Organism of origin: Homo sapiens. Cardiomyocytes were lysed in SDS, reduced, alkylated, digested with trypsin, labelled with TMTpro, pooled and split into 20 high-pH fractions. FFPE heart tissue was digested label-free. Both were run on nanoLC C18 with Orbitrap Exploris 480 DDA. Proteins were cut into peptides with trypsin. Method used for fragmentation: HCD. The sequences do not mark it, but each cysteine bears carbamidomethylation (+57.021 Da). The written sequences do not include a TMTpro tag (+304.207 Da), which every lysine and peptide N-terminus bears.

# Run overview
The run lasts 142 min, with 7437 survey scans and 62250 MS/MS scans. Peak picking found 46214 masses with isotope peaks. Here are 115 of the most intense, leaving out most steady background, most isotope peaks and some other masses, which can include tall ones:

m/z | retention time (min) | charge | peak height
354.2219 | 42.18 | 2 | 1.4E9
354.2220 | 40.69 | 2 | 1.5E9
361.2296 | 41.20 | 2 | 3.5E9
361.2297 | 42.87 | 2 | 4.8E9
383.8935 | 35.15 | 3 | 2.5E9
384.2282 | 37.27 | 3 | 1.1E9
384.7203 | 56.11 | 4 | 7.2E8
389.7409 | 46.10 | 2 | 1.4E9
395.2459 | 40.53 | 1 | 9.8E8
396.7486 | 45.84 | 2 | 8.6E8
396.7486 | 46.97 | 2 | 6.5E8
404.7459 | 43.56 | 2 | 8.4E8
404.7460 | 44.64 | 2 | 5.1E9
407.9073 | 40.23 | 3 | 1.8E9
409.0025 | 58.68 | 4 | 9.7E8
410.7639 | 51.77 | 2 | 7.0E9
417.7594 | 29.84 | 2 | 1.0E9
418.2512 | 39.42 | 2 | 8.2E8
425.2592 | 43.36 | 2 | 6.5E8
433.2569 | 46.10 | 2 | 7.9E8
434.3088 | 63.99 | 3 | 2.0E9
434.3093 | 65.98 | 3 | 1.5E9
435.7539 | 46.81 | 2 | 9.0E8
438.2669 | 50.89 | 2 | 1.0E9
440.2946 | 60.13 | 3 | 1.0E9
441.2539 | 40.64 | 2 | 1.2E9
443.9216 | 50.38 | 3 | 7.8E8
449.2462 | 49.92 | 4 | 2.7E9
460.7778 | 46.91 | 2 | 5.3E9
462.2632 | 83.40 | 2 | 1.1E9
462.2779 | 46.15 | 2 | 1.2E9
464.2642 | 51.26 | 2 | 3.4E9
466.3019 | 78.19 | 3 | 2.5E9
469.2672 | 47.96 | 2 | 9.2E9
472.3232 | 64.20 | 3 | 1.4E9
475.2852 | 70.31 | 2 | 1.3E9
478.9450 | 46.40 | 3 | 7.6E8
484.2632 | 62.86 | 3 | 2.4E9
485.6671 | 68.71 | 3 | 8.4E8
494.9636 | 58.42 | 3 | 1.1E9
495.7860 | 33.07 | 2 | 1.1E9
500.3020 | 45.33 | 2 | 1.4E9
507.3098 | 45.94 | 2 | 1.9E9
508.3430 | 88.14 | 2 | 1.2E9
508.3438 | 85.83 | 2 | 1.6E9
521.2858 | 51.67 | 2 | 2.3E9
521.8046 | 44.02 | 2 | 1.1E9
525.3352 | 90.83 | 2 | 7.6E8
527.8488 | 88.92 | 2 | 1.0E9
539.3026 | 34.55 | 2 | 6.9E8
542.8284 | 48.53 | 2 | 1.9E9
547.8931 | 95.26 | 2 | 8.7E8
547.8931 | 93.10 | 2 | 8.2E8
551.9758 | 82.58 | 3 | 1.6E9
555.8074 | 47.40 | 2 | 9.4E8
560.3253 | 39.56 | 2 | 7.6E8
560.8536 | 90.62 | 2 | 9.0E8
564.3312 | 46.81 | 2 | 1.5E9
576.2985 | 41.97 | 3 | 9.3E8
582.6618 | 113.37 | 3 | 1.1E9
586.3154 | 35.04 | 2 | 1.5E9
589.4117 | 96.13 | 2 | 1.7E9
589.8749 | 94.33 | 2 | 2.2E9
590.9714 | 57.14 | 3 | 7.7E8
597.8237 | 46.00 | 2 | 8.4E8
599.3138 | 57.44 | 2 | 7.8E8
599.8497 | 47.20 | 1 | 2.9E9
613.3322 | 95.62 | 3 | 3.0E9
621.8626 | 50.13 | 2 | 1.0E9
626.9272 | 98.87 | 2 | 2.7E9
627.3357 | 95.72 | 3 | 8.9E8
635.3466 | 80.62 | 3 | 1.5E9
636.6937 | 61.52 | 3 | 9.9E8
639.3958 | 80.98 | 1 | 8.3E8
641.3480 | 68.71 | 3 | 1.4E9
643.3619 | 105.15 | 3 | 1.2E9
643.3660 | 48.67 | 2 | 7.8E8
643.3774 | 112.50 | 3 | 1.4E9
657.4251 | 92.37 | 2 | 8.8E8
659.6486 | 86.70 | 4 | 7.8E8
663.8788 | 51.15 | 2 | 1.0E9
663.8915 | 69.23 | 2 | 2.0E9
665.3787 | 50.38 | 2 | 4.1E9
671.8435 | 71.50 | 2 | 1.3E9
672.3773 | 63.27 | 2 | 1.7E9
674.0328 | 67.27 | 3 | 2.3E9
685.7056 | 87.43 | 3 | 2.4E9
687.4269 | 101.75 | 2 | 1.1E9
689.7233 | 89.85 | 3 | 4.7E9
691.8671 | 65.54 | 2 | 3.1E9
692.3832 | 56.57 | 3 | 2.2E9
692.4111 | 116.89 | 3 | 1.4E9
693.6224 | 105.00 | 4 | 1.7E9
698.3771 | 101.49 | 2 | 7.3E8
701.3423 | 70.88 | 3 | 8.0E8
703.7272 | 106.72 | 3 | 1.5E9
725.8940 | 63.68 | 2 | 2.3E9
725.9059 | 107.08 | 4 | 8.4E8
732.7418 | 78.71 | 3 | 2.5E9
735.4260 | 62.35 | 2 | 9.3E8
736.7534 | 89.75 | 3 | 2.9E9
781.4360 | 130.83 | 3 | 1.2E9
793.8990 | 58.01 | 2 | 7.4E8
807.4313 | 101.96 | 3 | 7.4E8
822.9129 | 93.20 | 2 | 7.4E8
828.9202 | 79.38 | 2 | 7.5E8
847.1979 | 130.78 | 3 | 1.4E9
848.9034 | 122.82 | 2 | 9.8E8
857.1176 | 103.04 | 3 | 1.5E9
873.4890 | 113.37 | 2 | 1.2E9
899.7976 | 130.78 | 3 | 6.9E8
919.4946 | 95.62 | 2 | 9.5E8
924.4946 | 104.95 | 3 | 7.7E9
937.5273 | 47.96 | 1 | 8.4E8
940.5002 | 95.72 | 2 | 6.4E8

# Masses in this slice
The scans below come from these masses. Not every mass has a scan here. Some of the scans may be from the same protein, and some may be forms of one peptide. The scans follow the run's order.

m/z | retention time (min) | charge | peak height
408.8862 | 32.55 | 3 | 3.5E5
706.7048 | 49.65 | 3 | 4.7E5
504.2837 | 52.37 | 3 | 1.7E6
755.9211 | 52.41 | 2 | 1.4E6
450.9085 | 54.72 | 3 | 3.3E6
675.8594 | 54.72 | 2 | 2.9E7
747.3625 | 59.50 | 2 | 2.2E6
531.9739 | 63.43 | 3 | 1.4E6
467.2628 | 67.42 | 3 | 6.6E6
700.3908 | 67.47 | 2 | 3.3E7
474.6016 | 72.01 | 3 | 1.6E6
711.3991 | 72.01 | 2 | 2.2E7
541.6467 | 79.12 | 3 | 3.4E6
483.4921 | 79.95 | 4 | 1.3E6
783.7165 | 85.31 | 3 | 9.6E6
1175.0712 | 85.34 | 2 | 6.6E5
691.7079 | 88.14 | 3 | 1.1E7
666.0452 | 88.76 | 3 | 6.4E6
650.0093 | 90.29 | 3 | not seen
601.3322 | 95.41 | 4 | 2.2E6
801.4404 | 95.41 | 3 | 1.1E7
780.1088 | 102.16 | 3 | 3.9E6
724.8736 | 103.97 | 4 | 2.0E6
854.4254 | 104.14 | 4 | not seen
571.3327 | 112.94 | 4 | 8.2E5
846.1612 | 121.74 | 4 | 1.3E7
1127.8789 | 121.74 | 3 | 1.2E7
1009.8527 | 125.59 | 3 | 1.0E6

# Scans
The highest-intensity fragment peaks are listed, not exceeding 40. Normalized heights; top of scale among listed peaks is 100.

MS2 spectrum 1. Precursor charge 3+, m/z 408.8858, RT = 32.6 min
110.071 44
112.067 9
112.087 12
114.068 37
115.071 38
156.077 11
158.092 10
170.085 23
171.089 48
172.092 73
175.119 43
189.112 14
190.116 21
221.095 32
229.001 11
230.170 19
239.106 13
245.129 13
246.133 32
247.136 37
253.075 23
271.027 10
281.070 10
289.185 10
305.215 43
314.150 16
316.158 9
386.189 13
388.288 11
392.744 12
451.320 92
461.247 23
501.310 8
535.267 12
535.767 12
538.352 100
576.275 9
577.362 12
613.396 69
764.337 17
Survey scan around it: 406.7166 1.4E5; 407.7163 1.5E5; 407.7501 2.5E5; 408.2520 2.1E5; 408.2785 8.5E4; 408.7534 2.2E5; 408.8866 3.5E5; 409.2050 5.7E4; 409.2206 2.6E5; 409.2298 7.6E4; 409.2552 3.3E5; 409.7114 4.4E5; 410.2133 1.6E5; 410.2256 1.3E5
Fragment annotation:
immonium R-NH3	112.087
y(1)-NH3	158.092
y(1)	175.119
cleaved tag	305.215
y(4)	461.247
b(2)-NH3	501.310
y(5)	576.275
y(7)	764.337
What it could be:
1. RGMDSAQR - good
Protein: Chondroitin sulfate synthase 1 (CHSY1, Q86X52)

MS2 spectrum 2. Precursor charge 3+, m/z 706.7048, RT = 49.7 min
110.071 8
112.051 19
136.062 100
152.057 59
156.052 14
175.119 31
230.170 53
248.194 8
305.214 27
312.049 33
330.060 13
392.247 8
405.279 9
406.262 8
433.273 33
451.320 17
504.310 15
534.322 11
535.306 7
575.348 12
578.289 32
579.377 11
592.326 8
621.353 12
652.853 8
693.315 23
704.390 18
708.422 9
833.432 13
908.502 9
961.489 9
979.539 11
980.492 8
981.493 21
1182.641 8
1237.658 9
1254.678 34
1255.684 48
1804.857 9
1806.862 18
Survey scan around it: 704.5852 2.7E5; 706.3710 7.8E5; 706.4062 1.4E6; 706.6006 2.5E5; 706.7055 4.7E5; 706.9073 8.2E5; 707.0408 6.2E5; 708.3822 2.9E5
Fragment annotation:
y(1)	175.119
cleaved tag	305.214
b(1)	406.262
b(2)	535.306
y(6)	578.289
b(3)	592.326
y(7)	693.315
b(8)-NH3++	704.390
What it could be:
1. TEGPSKTDDSTSGAR with an M+1 precursor - good
Protein: Zinc finger CCCH domain-containing protein 11A (ZC3H11A, O75152) (or a close relative)

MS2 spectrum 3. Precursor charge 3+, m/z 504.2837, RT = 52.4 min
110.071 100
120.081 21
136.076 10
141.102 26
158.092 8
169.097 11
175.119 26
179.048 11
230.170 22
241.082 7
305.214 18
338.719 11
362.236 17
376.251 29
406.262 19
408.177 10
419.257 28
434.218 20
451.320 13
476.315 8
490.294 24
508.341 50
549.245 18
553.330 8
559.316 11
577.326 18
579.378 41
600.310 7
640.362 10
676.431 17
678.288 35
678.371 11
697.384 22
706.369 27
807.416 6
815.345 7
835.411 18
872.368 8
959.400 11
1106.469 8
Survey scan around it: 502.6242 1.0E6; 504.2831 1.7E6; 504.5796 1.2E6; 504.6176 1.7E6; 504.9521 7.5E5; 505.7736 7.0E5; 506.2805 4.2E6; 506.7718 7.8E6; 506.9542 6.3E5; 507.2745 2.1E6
Fragment annotation:
cleaved tag	305.214
y(4)++	338.719
b(1)	362.236
y(1)	451.320
b(2)	490.294
y(2)	508.341
b(3)-H2O	559.316
b(3)	577.326
y(3)	579.378
y(4)	676.431
a(4)	678.371
b(4)	706.369
a(5)	807.416
b(5)	835.411
What it could be:
1. GQSEEPAGK - firm
Protein: Zinc finger CCCH domain-containing protein 11A (ZC3H11A, O75152) (or a close relative)
Another precursor seems to contribute: TFSGHEDCVR (3+), giving y(1) 175.119, y(3) 434.218, y(4) 549.245, b(2) 553.330, b(3) 640.362, y(5) 678.288, b(4) 697.384, y(6) 815.345, y(7) 872.368, y(8) 959.400, y(9) 1106.469

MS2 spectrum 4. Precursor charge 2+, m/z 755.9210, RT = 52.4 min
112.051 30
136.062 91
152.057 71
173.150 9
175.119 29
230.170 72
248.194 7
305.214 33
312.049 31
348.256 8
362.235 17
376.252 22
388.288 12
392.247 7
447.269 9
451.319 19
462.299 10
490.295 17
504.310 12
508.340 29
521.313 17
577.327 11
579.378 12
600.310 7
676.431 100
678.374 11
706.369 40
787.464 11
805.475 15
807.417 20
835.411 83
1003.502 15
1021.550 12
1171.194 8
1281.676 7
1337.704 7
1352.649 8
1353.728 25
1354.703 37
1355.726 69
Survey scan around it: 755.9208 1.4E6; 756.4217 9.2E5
The same neutral mass as scan 3, at another charge and at about the same time. The peaks in common include scan 3's b(2), b(3), b(4), b(5), y(1), y(2), y(3) and y(4).
Fragment annotation:
cleaved tag	305.214
b(1)	362.235
y(1)	451.319
a(2)	462.299
b(2)	490.295
y(2)	508.340
b(3)	577.327
y(3)	579.378
y(4)	676.431
a(4)	678.374
b(4)	706.369
y(5)-H2O	787.464
y(5)	805.475
a(5)	807.417
b(5)	835.411
b(7)	1003.502
y(7)	1021.550
What it could be:
1. GQSEEPAGK - firm
Protein: Zinc finger CCCH domain-containing protein 11A (ZC3H11A, O75152) (or a close relative)

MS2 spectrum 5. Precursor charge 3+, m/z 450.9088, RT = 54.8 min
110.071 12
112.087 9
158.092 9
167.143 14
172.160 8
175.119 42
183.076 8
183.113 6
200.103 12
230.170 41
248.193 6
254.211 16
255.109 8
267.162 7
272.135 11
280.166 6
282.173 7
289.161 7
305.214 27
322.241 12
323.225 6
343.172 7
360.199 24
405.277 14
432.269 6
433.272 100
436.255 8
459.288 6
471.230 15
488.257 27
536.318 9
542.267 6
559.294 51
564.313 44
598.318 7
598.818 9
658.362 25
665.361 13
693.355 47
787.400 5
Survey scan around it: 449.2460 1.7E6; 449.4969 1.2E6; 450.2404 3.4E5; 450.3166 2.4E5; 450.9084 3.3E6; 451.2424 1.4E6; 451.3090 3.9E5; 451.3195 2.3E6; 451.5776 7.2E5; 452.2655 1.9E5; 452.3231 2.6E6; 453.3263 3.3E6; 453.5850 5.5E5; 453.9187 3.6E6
Fragment annotation:
immonium R-NH3	112.087
y(1)-NH3	158.092
y(1)	175.119
int. AQ	200.103
y(2)-NH3	272.135
y(2)	289.161
cleaved tag	305.214
y(3)-NH3	343.172
y(3)	360.199
a(1)	405.277
b(1)	433.272
y(4)-NH3	471.230
y(4)	488.257
a(2)	536.318
y(5)-NH3	542.267
y(5)	559.294
b(2)	564.313
y(6)	658.362
a(3)	665.361
b(3)	693.355
y(7)	787.400
What it could be:
1. QMEVAQANR - firm
Protein: Dynactin subunit 1 (DCTN1, Q14203)

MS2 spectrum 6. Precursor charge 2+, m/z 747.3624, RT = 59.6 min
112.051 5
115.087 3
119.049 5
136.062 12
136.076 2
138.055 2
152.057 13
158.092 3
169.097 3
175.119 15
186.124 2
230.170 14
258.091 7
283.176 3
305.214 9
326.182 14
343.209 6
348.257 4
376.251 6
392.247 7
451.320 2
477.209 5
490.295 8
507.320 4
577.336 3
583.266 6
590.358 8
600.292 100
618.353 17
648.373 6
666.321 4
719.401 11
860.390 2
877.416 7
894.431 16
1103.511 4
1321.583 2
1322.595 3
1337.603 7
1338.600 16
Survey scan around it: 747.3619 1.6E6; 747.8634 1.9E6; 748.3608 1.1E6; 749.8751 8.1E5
Fragment annotation:
y(1)-NH3	158.092
int. PA	169.097
y(1)	175.119
int. PC	258.091
cleaved tag	305.214
y(3)-NH3	326.182
y(3)	343.209
b(1)	392.247
y(5)-NH3	583.266
y(5)	600.292
b(3)	666.321
b(5)	894.431
What it could be:
1. SCNLDPCPAR - firm
Protein: ADAMTS-like protein 1 (ADAMTSL1, Q8N6G6)

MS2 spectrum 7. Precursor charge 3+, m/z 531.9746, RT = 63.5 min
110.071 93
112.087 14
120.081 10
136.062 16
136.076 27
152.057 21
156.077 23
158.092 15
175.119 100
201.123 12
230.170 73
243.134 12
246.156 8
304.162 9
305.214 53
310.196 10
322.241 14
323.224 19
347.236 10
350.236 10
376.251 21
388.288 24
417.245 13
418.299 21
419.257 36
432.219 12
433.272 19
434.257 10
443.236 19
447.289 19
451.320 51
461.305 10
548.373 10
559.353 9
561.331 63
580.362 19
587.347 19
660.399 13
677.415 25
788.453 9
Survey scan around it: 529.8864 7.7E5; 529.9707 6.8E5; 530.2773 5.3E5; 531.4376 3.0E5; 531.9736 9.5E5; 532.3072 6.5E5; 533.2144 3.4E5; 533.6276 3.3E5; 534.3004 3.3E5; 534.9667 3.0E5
Fragment annotation:
cleaved tag	305.214
b(1)	376.251
b(2)	447.289
y(1)	451.320
b(3)	561.331
y(2)	580.362
b(4)	660.399
y(3)	677.415
b(5)	788.453
What it could be:
1. AANVQEPEK - firm
Protein: Ribosomal RNA processing protein 1 homolog A (RRP1, P56182)

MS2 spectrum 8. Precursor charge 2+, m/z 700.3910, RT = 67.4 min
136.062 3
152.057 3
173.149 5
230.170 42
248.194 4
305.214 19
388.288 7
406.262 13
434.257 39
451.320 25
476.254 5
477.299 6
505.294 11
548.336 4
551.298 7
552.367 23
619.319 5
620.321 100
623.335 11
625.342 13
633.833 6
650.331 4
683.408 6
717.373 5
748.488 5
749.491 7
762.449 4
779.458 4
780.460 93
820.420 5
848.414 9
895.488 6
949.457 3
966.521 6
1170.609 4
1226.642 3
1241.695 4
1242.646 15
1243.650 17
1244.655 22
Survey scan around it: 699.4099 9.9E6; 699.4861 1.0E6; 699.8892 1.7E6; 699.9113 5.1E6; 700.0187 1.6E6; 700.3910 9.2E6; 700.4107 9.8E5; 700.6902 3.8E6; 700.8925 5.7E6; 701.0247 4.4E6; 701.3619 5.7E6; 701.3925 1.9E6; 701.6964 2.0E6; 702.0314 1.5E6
Fragment annotation:
cleaved tag	305.214
a(1)	406.262
b(1)	434.257
y(1)	451.320
a(2)	477.299
b(2)	505.294
y(2)	552.367
b(3)	620.321
y(3)	683.408
b(4)	717.373
y(4)-H2O	762.449
y(4)	780.460
a(5)	820.420
b(5)	848.414
y(5)	895.488
b(6)	949.457
y(6)	966.521
What it could be:
1. EADPMTK - firm
Protein: Synaptobrevin homolog YKT6 (YKT6, O15498)

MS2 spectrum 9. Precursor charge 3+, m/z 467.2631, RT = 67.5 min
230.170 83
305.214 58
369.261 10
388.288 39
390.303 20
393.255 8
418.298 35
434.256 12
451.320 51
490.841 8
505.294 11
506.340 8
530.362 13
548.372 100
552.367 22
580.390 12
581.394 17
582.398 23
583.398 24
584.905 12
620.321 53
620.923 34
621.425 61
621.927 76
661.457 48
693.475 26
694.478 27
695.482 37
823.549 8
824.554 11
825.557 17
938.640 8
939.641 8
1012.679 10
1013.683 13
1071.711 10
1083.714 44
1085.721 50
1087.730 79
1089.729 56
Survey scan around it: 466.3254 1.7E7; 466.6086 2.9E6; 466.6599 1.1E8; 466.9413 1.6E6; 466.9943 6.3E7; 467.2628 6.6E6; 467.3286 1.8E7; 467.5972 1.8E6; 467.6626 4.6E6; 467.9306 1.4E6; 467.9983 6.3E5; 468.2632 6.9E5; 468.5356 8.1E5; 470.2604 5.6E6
The same neutral mass as scan 8, in a different charge state and at about the same time. The peaks in common include that scan's b(1), b(2), b(3), y(1) and y(2).
Fragment annotation:
cleaved tag	305.214
b(1)	434.256
y(1)	451.320
b(2)	505.294
y(2)	552.367
b(3)	620.321
What it could be:
1. EADPMTK - good
Protein: Synaptobrevin homolog YKT6 (YKT6, O15498)

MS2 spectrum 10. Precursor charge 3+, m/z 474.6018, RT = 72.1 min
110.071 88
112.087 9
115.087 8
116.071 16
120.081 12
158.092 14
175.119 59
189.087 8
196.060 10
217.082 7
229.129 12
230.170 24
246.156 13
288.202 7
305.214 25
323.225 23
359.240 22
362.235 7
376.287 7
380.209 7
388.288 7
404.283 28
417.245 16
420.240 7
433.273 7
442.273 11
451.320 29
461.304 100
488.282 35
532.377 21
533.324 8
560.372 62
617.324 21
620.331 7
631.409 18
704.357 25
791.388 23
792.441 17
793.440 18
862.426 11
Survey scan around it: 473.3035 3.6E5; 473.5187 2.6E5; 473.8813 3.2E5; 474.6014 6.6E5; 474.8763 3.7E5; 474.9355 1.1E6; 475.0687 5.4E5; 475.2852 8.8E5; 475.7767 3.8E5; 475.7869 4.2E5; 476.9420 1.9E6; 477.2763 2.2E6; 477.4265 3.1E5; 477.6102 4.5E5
Fragment annotation:
immonium R-NH3	112.087
y(1)-NH3	158.092
y(1)	175.119
int. SE-CO	189.087
int. SE	217.082
y(2)-NH3	229.129
y(2)	246.156
cleaved tag	305.214
y(3)	359.240
a(1)	376.287
b(1)	404.283
b(2)	461.304
y(4)	488.282
a(3)	532.377
b(3)	560.372
y(5)	617.324
b(4)	631.409
y(6)	704.357
y(7)	791.388
y(8)	862.426
What it could be:
1. VGVASSEELAR - firm
Protein: Synaptosomal-associated protein 29 (SNAP29, O95721)

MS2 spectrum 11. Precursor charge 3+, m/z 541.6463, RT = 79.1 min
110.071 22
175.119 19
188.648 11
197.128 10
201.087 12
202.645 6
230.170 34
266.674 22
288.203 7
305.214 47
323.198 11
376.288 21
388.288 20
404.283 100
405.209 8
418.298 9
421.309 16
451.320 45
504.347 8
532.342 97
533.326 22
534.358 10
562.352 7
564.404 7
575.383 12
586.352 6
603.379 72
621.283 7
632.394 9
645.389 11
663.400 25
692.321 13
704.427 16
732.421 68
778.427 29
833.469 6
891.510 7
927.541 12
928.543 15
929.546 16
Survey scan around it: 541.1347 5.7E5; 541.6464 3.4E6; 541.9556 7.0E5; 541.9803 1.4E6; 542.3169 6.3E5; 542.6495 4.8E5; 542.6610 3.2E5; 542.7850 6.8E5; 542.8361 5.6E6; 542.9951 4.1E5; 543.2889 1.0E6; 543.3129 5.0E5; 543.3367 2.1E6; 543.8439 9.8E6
Fragment annotation:
int. AE	201.087
cleaved tag	305.214
y(3)-H2O++	323.198
a(1)	376.288
b(1)	404.283
y(1)	451.320
a(2)	504.347
b(2)	532.342
y(2)	534.358
a(3)	575.383
b(3)-NH3	586.352
b(3)	603.379
y(3)-H2O	645.389
y(3)	663.400
a(4)	704.427
b(4)	732.421
y(4)	778.427
y(5)	891.510
What it could be:
1. VQAELDET(-h2o)K - good
2. VQAELDE(-h2o)TK - speculative
Protein: Synaptobrevin homolog YKT6 (YKT6, O15498)

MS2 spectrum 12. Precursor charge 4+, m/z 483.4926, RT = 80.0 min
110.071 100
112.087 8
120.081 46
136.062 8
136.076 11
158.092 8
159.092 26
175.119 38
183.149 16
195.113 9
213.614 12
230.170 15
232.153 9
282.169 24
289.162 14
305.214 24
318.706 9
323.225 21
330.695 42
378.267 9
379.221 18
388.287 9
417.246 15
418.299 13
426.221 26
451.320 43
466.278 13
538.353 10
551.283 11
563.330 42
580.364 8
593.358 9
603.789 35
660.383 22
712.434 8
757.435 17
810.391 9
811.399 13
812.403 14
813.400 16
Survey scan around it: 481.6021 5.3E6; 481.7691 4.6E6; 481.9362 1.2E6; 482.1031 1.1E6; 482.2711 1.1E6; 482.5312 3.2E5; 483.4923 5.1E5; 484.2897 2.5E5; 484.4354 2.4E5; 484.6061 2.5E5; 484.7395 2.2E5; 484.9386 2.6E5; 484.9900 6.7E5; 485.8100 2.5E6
Fragment annotation:
immonium H	110.071
immonium R-NH3	112.087
y(1)-NH3	158.092
immonium W	159.092
y(1)	175.119
y(3)++	213.614
y(2)	289.162
cleaved tag	305.214
y(3)	426.221
b(7)++	603.789
What it could be:
1. WEAERDDWLHNR - good
Protein: CCAAT/enhancer-binding protein zeta (CEBPZ, Q03701)

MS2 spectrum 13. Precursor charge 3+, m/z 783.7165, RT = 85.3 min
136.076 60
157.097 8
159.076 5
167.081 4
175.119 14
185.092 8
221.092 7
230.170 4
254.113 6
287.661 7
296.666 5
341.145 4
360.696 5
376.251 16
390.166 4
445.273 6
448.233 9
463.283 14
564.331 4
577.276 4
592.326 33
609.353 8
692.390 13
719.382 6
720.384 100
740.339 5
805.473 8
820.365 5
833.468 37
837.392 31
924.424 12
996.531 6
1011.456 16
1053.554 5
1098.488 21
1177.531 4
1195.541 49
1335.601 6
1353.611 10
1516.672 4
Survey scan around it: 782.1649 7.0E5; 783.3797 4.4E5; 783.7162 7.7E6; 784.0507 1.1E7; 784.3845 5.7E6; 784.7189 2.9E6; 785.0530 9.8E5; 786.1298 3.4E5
Fragment annotation:
immonium Y	136.076
int. PS-CO	157.097
int. GT	159.076
int. PS-H2O	167.081
y(1)	175.119
int. PS	185.092
int. YG	221.092
b(1)	376.251
int. PYE	390.166
b(2)-H2O	445.273
y(3)	448.233
b(2)	463.283
a(3)	564.331
y(4)	577.276
b(3)	592.326
a(4)	692.390
b(4)	720.384
y(5)	740.339
a(5)	805.473
y(6)-NH3	820.365
b(5)	833.468
y(6)	837.392
y(7)	924.424
b(6)	996.531
y(8)	1011.456
b(7)	1053.554
y(9)	1098.488
y(10)-H2O	1177.531
y(10)	1195.541
y(12)-H2O	1335.601
y(12)	1353.611
y(13)	1516.672
What it could be:
1. ASEQIYGTPSSSPYECLR - firm
Protein: Dynactin subunit 1 (DCTN1, Q14203)

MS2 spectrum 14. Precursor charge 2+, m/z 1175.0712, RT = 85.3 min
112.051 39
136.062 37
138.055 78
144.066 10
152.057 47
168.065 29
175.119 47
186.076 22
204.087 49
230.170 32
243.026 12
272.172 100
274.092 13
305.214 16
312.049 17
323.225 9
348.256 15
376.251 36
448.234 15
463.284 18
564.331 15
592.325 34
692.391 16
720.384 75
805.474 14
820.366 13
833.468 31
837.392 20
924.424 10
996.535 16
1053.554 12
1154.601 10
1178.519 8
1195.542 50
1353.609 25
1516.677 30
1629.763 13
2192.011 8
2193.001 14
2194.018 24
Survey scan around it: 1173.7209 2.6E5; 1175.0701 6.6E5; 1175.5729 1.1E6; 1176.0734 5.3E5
The same neutral mass as scan 13, at another charge and at about the same time. The peaks in common include that scan's b(7), y(1), y(3), y(6), y(7), y(10), y(12) and y(13).
Fragment annotation:
y(1)	175.119
cleaved tag	305.214
a(1)	348.256
b(1)	376.251
y(3)	448.234
b(2)	463.284
a(3)	564.331
b(3)	592.325
a(4)	692.391
b(4)	720.384
a(5)	805.474
y(6)-NH3	820.366
b(5)	833.468
y(6)	837.392
y(7)	924.424
b(6)	996.535
b(7)	1053.554
b(8)	1154.601
y(10)-NH3	1178.519
y(10)	1195.542
y(12)	1353.609
y(13)	1516.677
y(14)	1629.763
What it could be:
1. ASEQIYGTPSSSPYECLR - firm
Protein: Dynactin subunit 1 (DCTN1, Q14203)

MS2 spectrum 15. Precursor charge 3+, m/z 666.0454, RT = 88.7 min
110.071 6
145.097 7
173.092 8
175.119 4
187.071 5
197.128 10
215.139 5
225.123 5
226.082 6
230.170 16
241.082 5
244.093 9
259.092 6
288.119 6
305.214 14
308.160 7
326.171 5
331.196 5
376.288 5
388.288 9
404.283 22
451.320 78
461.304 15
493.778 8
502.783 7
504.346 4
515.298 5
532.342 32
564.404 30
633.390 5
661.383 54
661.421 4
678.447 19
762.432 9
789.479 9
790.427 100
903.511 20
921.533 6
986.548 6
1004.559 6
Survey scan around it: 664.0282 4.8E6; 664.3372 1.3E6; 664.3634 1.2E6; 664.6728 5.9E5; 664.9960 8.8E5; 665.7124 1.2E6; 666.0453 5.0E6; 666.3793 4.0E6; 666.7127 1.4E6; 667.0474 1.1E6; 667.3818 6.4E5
Fragment annotation:
int. TA-CO	145.097
int. TA	173.092
int. AD	187.071
int. LT-H2O	197.128
int. LT	215.139
int. EE-H2O	241.082
int. DQ	244.093
int. EE	259.092
int. TAD	288.119
cleaved tag	305.214
a(1)	376.288
b(1)	404.283
y(1)	451.320
b(2)	461.304
a(3)	504.346
b(3)	532.342
y(2)	564.404
a(4)	633.390
b(4)	661.383
y(3)-NH3	661.421
y(3)	678.447
a(5)	762.432
y(4)-NH3	789.479
b(5)	790.427
b(6)	903.511
y(5)	921.533
b(7)-H2O	986.548
b(7)	1004.559
What it could be:
1. VGAEELTADQNLK - firm
Protein: Ribosomal RNA processing protein 1 homolog A (RRP1, P56182)

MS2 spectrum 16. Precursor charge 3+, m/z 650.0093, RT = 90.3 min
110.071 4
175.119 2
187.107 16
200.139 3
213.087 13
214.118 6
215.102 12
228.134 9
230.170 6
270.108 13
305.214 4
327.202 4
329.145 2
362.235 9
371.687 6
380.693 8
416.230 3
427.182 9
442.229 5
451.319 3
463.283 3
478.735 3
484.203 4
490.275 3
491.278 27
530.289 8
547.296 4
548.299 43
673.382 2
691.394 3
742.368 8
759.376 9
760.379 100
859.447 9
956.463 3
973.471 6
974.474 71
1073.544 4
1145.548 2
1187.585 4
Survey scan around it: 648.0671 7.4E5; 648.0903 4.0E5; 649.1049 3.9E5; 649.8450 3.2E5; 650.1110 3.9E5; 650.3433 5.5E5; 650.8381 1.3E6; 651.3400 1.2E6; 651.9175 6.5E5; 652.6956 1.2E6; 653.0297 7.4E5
Fragment annotation:
y(1)	175.119
cleaved tag	305.214
b(4)-H2O	673.382
b(4)	691.394
What it could be:
1. DGITLPSEQCSALPR - tentative
2. GPGEDVDLFDM(ox)K with an M+1 precursor - speculative
Protein: ADAMTS-like protein 1 (ADAMTSL1, Q8N6G6), if the peptide is right

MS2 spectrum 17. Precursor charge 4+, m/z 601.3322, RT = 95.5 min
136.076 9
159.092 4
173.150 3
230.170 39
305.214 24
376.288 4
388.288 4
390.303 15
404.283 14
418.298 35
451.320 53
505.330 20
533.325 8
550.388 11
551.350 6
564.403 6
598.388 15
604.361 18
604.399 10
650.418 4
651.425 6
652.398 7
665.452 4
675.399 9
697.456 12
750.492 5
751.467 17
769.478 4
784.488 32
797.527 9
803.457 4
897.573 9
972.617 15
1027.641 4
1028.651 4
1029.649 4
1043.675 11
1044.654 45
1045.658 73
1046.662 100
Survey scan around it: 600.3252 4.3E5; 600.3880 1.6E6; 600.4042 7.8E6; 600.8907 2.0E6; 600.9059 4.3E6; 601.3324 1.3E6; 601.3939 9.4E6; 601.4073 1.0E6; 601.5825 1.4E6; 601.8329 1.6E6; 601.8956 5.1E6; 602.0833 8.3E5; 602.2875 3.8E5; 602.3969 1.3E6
Fragment annotation:
immonium Y	136.076
cleaved tag	305.214
a(1)	376.288
b(1)	404.283
y(1)	451.320
a(2)	505.330
b(2)	533.325
y(2)	564.403
b(3)	604.361
y(3)	665.452
b(4)	675.399
b(5)	803.457
What it could be:
1. VEAAQETVADYQQTIK - firm
Protein: Dynactin subunit 1 (DCTN1, Q14203)

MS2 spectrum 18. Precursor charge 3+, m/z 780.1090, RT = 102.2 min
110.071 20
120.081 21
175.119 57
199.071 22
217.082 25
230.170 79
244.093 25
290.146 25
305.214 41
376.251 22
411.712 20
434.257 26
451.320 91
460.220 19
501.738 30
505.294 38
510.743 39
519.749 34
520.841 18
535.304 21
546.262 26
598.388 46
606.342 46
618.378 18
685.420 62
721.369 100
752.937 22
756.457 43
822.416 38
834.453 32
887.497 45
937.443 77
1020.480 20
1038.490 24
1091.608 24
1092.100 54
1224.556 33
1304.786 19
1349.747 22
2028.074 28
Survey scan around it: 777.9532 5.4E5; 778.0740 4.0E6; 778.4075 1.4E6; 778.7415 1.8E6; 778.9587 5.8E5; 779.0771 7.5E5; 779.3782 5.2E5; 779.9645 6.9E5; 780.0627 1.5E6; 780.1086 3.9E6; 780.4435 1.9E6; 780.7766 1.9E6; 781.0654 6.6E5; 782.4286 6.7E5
Fragment annotation:
y(1)	175.119
y(2)	290.146
cleaved tag	305.214
b(1)	376.251
b(2)	505.294
b(3)	618.378
y(11)++	752.937
b(5)	834.453
y(9)	1304.786
What it could be:
1. AEITDAEGLGLKLEDR - good
Protein: Dynactin subunit 1 (DCTN1, Q14203)
Another precursor seems to contribute: ETADTDTADQVMASFK (3+), giving y(1) 451.320, b(2) 535.304, y(2) 598.388, b(3) 606.342, y(3) 685.420, b(4) 721.369, y(4) 756.457, b(5) 822.416, y(5) 887.497, b(6) 937.443, b(7) 1038.490, b(9) 1224.556

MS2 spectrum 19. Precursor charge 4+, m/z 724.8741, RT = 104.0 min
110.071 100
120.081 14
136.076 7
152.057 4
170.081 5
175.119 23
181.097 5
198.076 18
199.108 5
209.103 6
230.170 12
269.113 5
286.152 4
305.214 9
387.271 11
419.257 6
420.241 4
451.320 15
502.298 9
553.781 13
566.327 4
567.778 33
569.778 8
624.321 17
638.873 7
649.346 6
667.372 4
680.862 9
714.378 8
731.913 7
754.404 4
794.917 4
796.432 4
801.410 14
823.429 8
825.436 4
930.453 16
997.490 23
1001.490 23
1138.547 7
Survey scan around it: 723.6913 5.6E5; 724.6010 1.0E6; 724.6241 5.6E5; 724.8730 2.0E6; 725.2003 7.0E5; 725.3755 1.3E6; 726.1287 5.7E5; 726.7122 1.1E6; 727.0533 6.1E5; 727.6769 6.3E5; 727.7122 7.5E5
Fragment annotation:
immonium H	110.071
immonium F	120.081
y(1)	175.119
int. HA	209.103
cleaved tag	305.214
y(3)	387.271
b(1)	419.257
y(4)	502.298
b(2)	566.327
b(8)++	567.778
y(10)++	569.778
b(9)++	624.321
b(3)	667.372
b(10)++	680.862
y(6)	714.378
b(4)	754.404
b(12)++	794.917
y(7)	801.410
b(13)++	823.429
b(5)	825.436
y(8)	930.453
b(7)	997.490
y(9)	1001.490
y(10)	1138.547
What it could be:
1. NFTSAGDHIIIDGLHAESPDDLVR - firm
Protein: Mitochondrial intermediate peptidase (MIPEP, Q99797)

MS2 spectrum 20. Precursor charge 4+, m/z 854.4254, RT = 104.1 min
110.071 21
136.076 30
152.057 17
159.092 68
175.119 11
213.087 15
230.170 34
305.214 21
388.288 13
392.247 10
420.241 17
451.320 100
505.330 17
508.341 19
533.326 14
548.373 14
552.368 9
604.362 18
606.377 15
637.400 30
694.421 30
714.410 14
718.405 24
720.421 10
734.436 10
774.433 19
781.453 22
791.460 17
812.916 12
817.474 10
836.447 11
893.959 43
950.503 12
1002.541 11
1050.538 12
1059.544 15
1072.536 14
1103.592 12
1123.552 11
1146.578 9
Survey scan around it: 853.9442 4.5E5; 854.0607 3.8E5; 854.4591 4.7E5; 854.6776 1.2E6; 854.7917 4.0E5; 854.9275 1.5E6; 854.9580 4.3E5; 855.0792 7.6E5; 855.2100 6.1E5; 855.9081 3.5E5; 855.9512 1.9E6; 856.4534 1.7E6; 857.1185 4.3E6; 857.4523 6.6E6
Fragment annotation:
immonium Y	136.076
immonium W	159.092
cleaved tag	305.214
a(1)	392.247
b(1)	420.241
y(1)	451.320
a(2)	505.330
b(2)	533.326
b(3)	604.362
y(2)	637.400
y(3)	694.421
b(7)++	714.410
b(4)	718.405
y(4)	781.453
b(9)++	836.447
b(10)++	893.959
b(11)++	950.503
b(13)++	1072.536
What it could be:
1. DIANYNKEDDIEDTMEESGWK - firm
Protein: Transmembrane 9 superfamily member 4 (TM9SF4, Q92544)

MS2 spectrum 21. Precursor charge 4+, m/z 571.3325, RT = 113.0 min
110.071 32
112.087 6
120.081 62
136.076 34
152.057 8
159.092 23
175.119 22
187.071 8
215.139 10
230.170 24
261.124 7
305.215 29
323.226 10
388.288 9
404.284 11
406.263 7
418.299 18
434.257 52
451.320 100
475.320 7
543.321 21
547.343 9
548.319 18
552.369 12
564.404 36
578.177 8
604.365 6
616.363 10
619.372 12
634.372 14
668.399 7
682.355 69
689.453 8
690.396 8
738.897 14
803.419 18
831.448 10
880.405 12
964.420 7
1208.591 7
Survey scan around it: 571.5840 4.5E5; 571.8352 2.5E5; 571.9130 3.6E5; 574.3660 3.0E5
Fragment annotation:
immonium R-NH3	112.087
cleaved tag	305.215
a(1)	406.263
b(1)	434.257
y(1)	451.320
y(2)	564.404
b(9)++	682.355
b(10)++	738.897
b(11)++	803.419
What it could be:
1. ERVDELTTDLEILK - good
Protein: Dynactin subunit 1 (DCTN1, Q14203)

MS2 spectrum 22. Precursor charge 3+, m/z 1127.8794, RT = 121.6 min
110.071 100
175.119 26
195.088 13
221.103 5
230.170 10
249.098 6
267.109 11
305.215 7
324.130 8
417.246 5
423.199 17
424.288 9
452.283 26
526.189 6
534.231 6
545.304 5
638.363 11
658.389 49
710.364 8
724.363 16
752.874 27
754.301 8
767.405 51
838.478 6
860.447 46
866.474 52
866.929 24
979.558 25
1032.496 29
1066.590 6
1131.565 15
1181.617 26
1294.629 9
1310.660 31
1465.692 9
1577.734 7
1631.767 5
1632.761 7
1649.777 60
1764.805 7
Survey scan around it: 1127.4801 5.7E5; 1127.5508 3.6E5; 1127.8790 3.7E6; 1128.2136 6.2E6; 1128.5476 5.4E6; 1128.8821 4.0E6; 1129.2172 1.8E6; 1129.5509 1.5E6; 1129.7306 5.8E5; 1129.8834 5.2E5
Fragment annotation:
immonium H	110.071
y(1)	175.119
int. HG	195.088
int. EH-H2O	249.098
int. EH	267.109
cleaved tag	305.215
int. EHG	324.130
y(3)	417.246
int. HGID	423.199
a(1)	424.288
b(1)	452.283
y(4)	545.304
b(2)	638.363
y(5)	658.389
b(9)++	724.363
b(10)++	752.874
b(3)	767.405
a(4)	838.478
y(7)	860.447
b(4)	866.474
b(12)++	866.929
b(5)	979.558
y(9)	1032.496
b(6)	1066.590
y(10)	1131.565
b(7)	1181.617
y(11)	1294.629
b(8)	1310.660
y(13)	1465.692
y(15)-H2O	1631.767
y(15)-NH3	1632.761
y(15)	1649.777
y(16)	1764.805
What it could be:
1. FWEVISDEHGIDPSGNYVGDSDLQLER - firm
Protein: Tubulin beta-3 chain (TUBB3, Q13509)

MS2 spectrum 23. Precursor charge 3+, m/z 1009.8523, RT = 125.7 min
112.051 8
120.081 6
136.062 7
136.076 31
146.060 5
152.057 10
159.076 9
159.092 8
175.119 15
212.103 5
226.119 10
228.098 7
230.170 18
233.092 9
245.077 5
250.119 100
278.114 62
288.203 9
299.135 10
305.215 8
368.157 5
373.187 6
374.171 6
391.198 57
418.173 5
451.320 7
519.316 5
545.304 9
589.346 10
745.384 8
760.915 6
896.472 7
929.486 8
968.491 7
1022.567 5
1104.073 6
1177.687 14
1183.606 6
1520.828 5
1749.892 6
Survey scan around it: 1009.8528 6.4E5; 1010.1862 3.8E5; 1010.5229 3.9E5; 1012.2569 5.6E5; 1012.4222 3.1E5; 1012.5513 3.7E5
Fragment annotation: none
What it could be: not identified

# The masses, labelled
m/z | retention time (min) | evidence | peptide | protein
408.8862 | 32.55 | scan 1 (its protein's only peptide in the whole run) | RGMDSAQR | CHSY1 (rests on one peptide)
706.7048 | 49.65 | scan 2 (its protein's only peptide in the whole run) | TEGPSKTDDSTSGAR with an M+1 precursor | ZC3H11A (or a close relative) (rests on one peptide)
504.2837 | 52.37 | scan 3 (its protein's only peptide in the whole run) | GQSEEPAGK | ZC3H11A (or a close relative) (rests on one peptide)
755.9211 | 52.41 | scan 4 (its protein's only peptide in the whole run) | GQSEEPAGK | ZC3H11A (or a close relative) (rests on one peptide)
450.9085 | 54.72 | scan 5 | QMEVAQANR | DCTN1
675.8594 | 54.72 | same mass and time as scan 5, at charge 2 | QMEVAQANR | DCTN1
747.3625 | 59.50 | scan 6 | SCNLDPCPAR | ADAMTSL1
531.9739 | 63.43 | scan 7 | AANVQEPEK | RRP1
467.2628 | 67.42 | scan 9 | EADPMTK | YKT6
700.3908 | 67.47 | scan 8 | EADPMTK | YKT6
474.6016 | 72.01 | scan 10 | VGVASSEELAR | SNAP29
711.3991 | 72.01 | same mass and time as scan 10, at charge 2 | VGVASSEELAR | SNAP29
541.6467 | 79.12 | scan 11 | VQAELDET(-h2o)K (site uncertain) | YKT6
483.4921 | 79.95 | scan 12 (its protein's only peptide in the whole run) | WEAERDDWLHNR | CEBPZ (rests on one peptide)
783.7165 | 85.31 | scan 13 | ASEQIYGTPSSSPYECLR | DCTN1
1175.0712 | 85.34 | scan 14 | ASEQIYGTPSSSPYECLR | DCTN1
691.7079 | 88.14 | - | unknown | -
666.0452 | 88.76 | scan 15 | VGAEELTADQNLK | RRP1
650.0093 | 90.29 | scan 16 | DGITLPSEQCSALPR (uncertain) | ADAMTSL1, if the peptide is right
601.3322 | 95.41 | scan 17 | VEAAQETVADYQQTIK | DCTN1
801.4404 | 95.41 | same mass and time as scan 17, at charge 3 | VEAAQETVADYQQTIK | DCTN1
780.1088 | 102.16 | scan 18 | AEITDAEGLGLKLEDR | DCTN1
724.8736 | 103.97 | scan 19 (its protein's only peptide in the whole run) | NFTSAGDHIIIDGLHAESPDDLVR | MIPEP (rests on one peptide)
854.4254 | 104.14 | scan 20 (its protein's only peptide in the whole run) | DIANYNKEDDIEDTMEESGWK | TM9SF4 (rests on one peptide)
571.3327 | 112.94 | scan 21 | ERVDELTTDLEILK | DCTN1
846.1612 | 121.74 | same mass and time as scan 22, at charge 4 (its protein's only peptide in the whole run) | FWEVISDEHGIDPSGNYVGDSDLQLER | TUBB3 (rests on one peptide)
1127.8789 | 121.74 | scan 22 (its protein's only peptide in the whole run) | FWEVISDEHGIDPSGNYVGDSDLQLER | TUBB3 (rests on one peptide)
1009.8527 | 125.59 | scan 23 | unknown | -

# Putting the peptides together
- Scans 2, 3 and 4: 2 peptides of Zinc finger CCCH domain-containing protein 11A (ZC3H11A, O75152). These scans cover residues 382-396 and 454-462 of its 810 residues. Each could also come from a close relative.
- Scans 5, 13, 14, 17, 18 and 21: 5 peptides of Dynactin subunit 1 (DCTN1, Q14203). These scans cover residues 330-343, 503-518, 575-583, 873-890 and 933-948 of its 1278 residues.
- Scans 7 and 15: 2 peptides of Ribosomal RNA processing protein 1 homolog A (RRP1, P56182). These scans cover residues 180-192 and 447-455 of its 461 residues.
- Scans 8, 9 and 11: 2 peptides of Synaptobrevin homolog YKT6 (YKT6, O15498). These scans cover residues 135-150 of its 198 residues.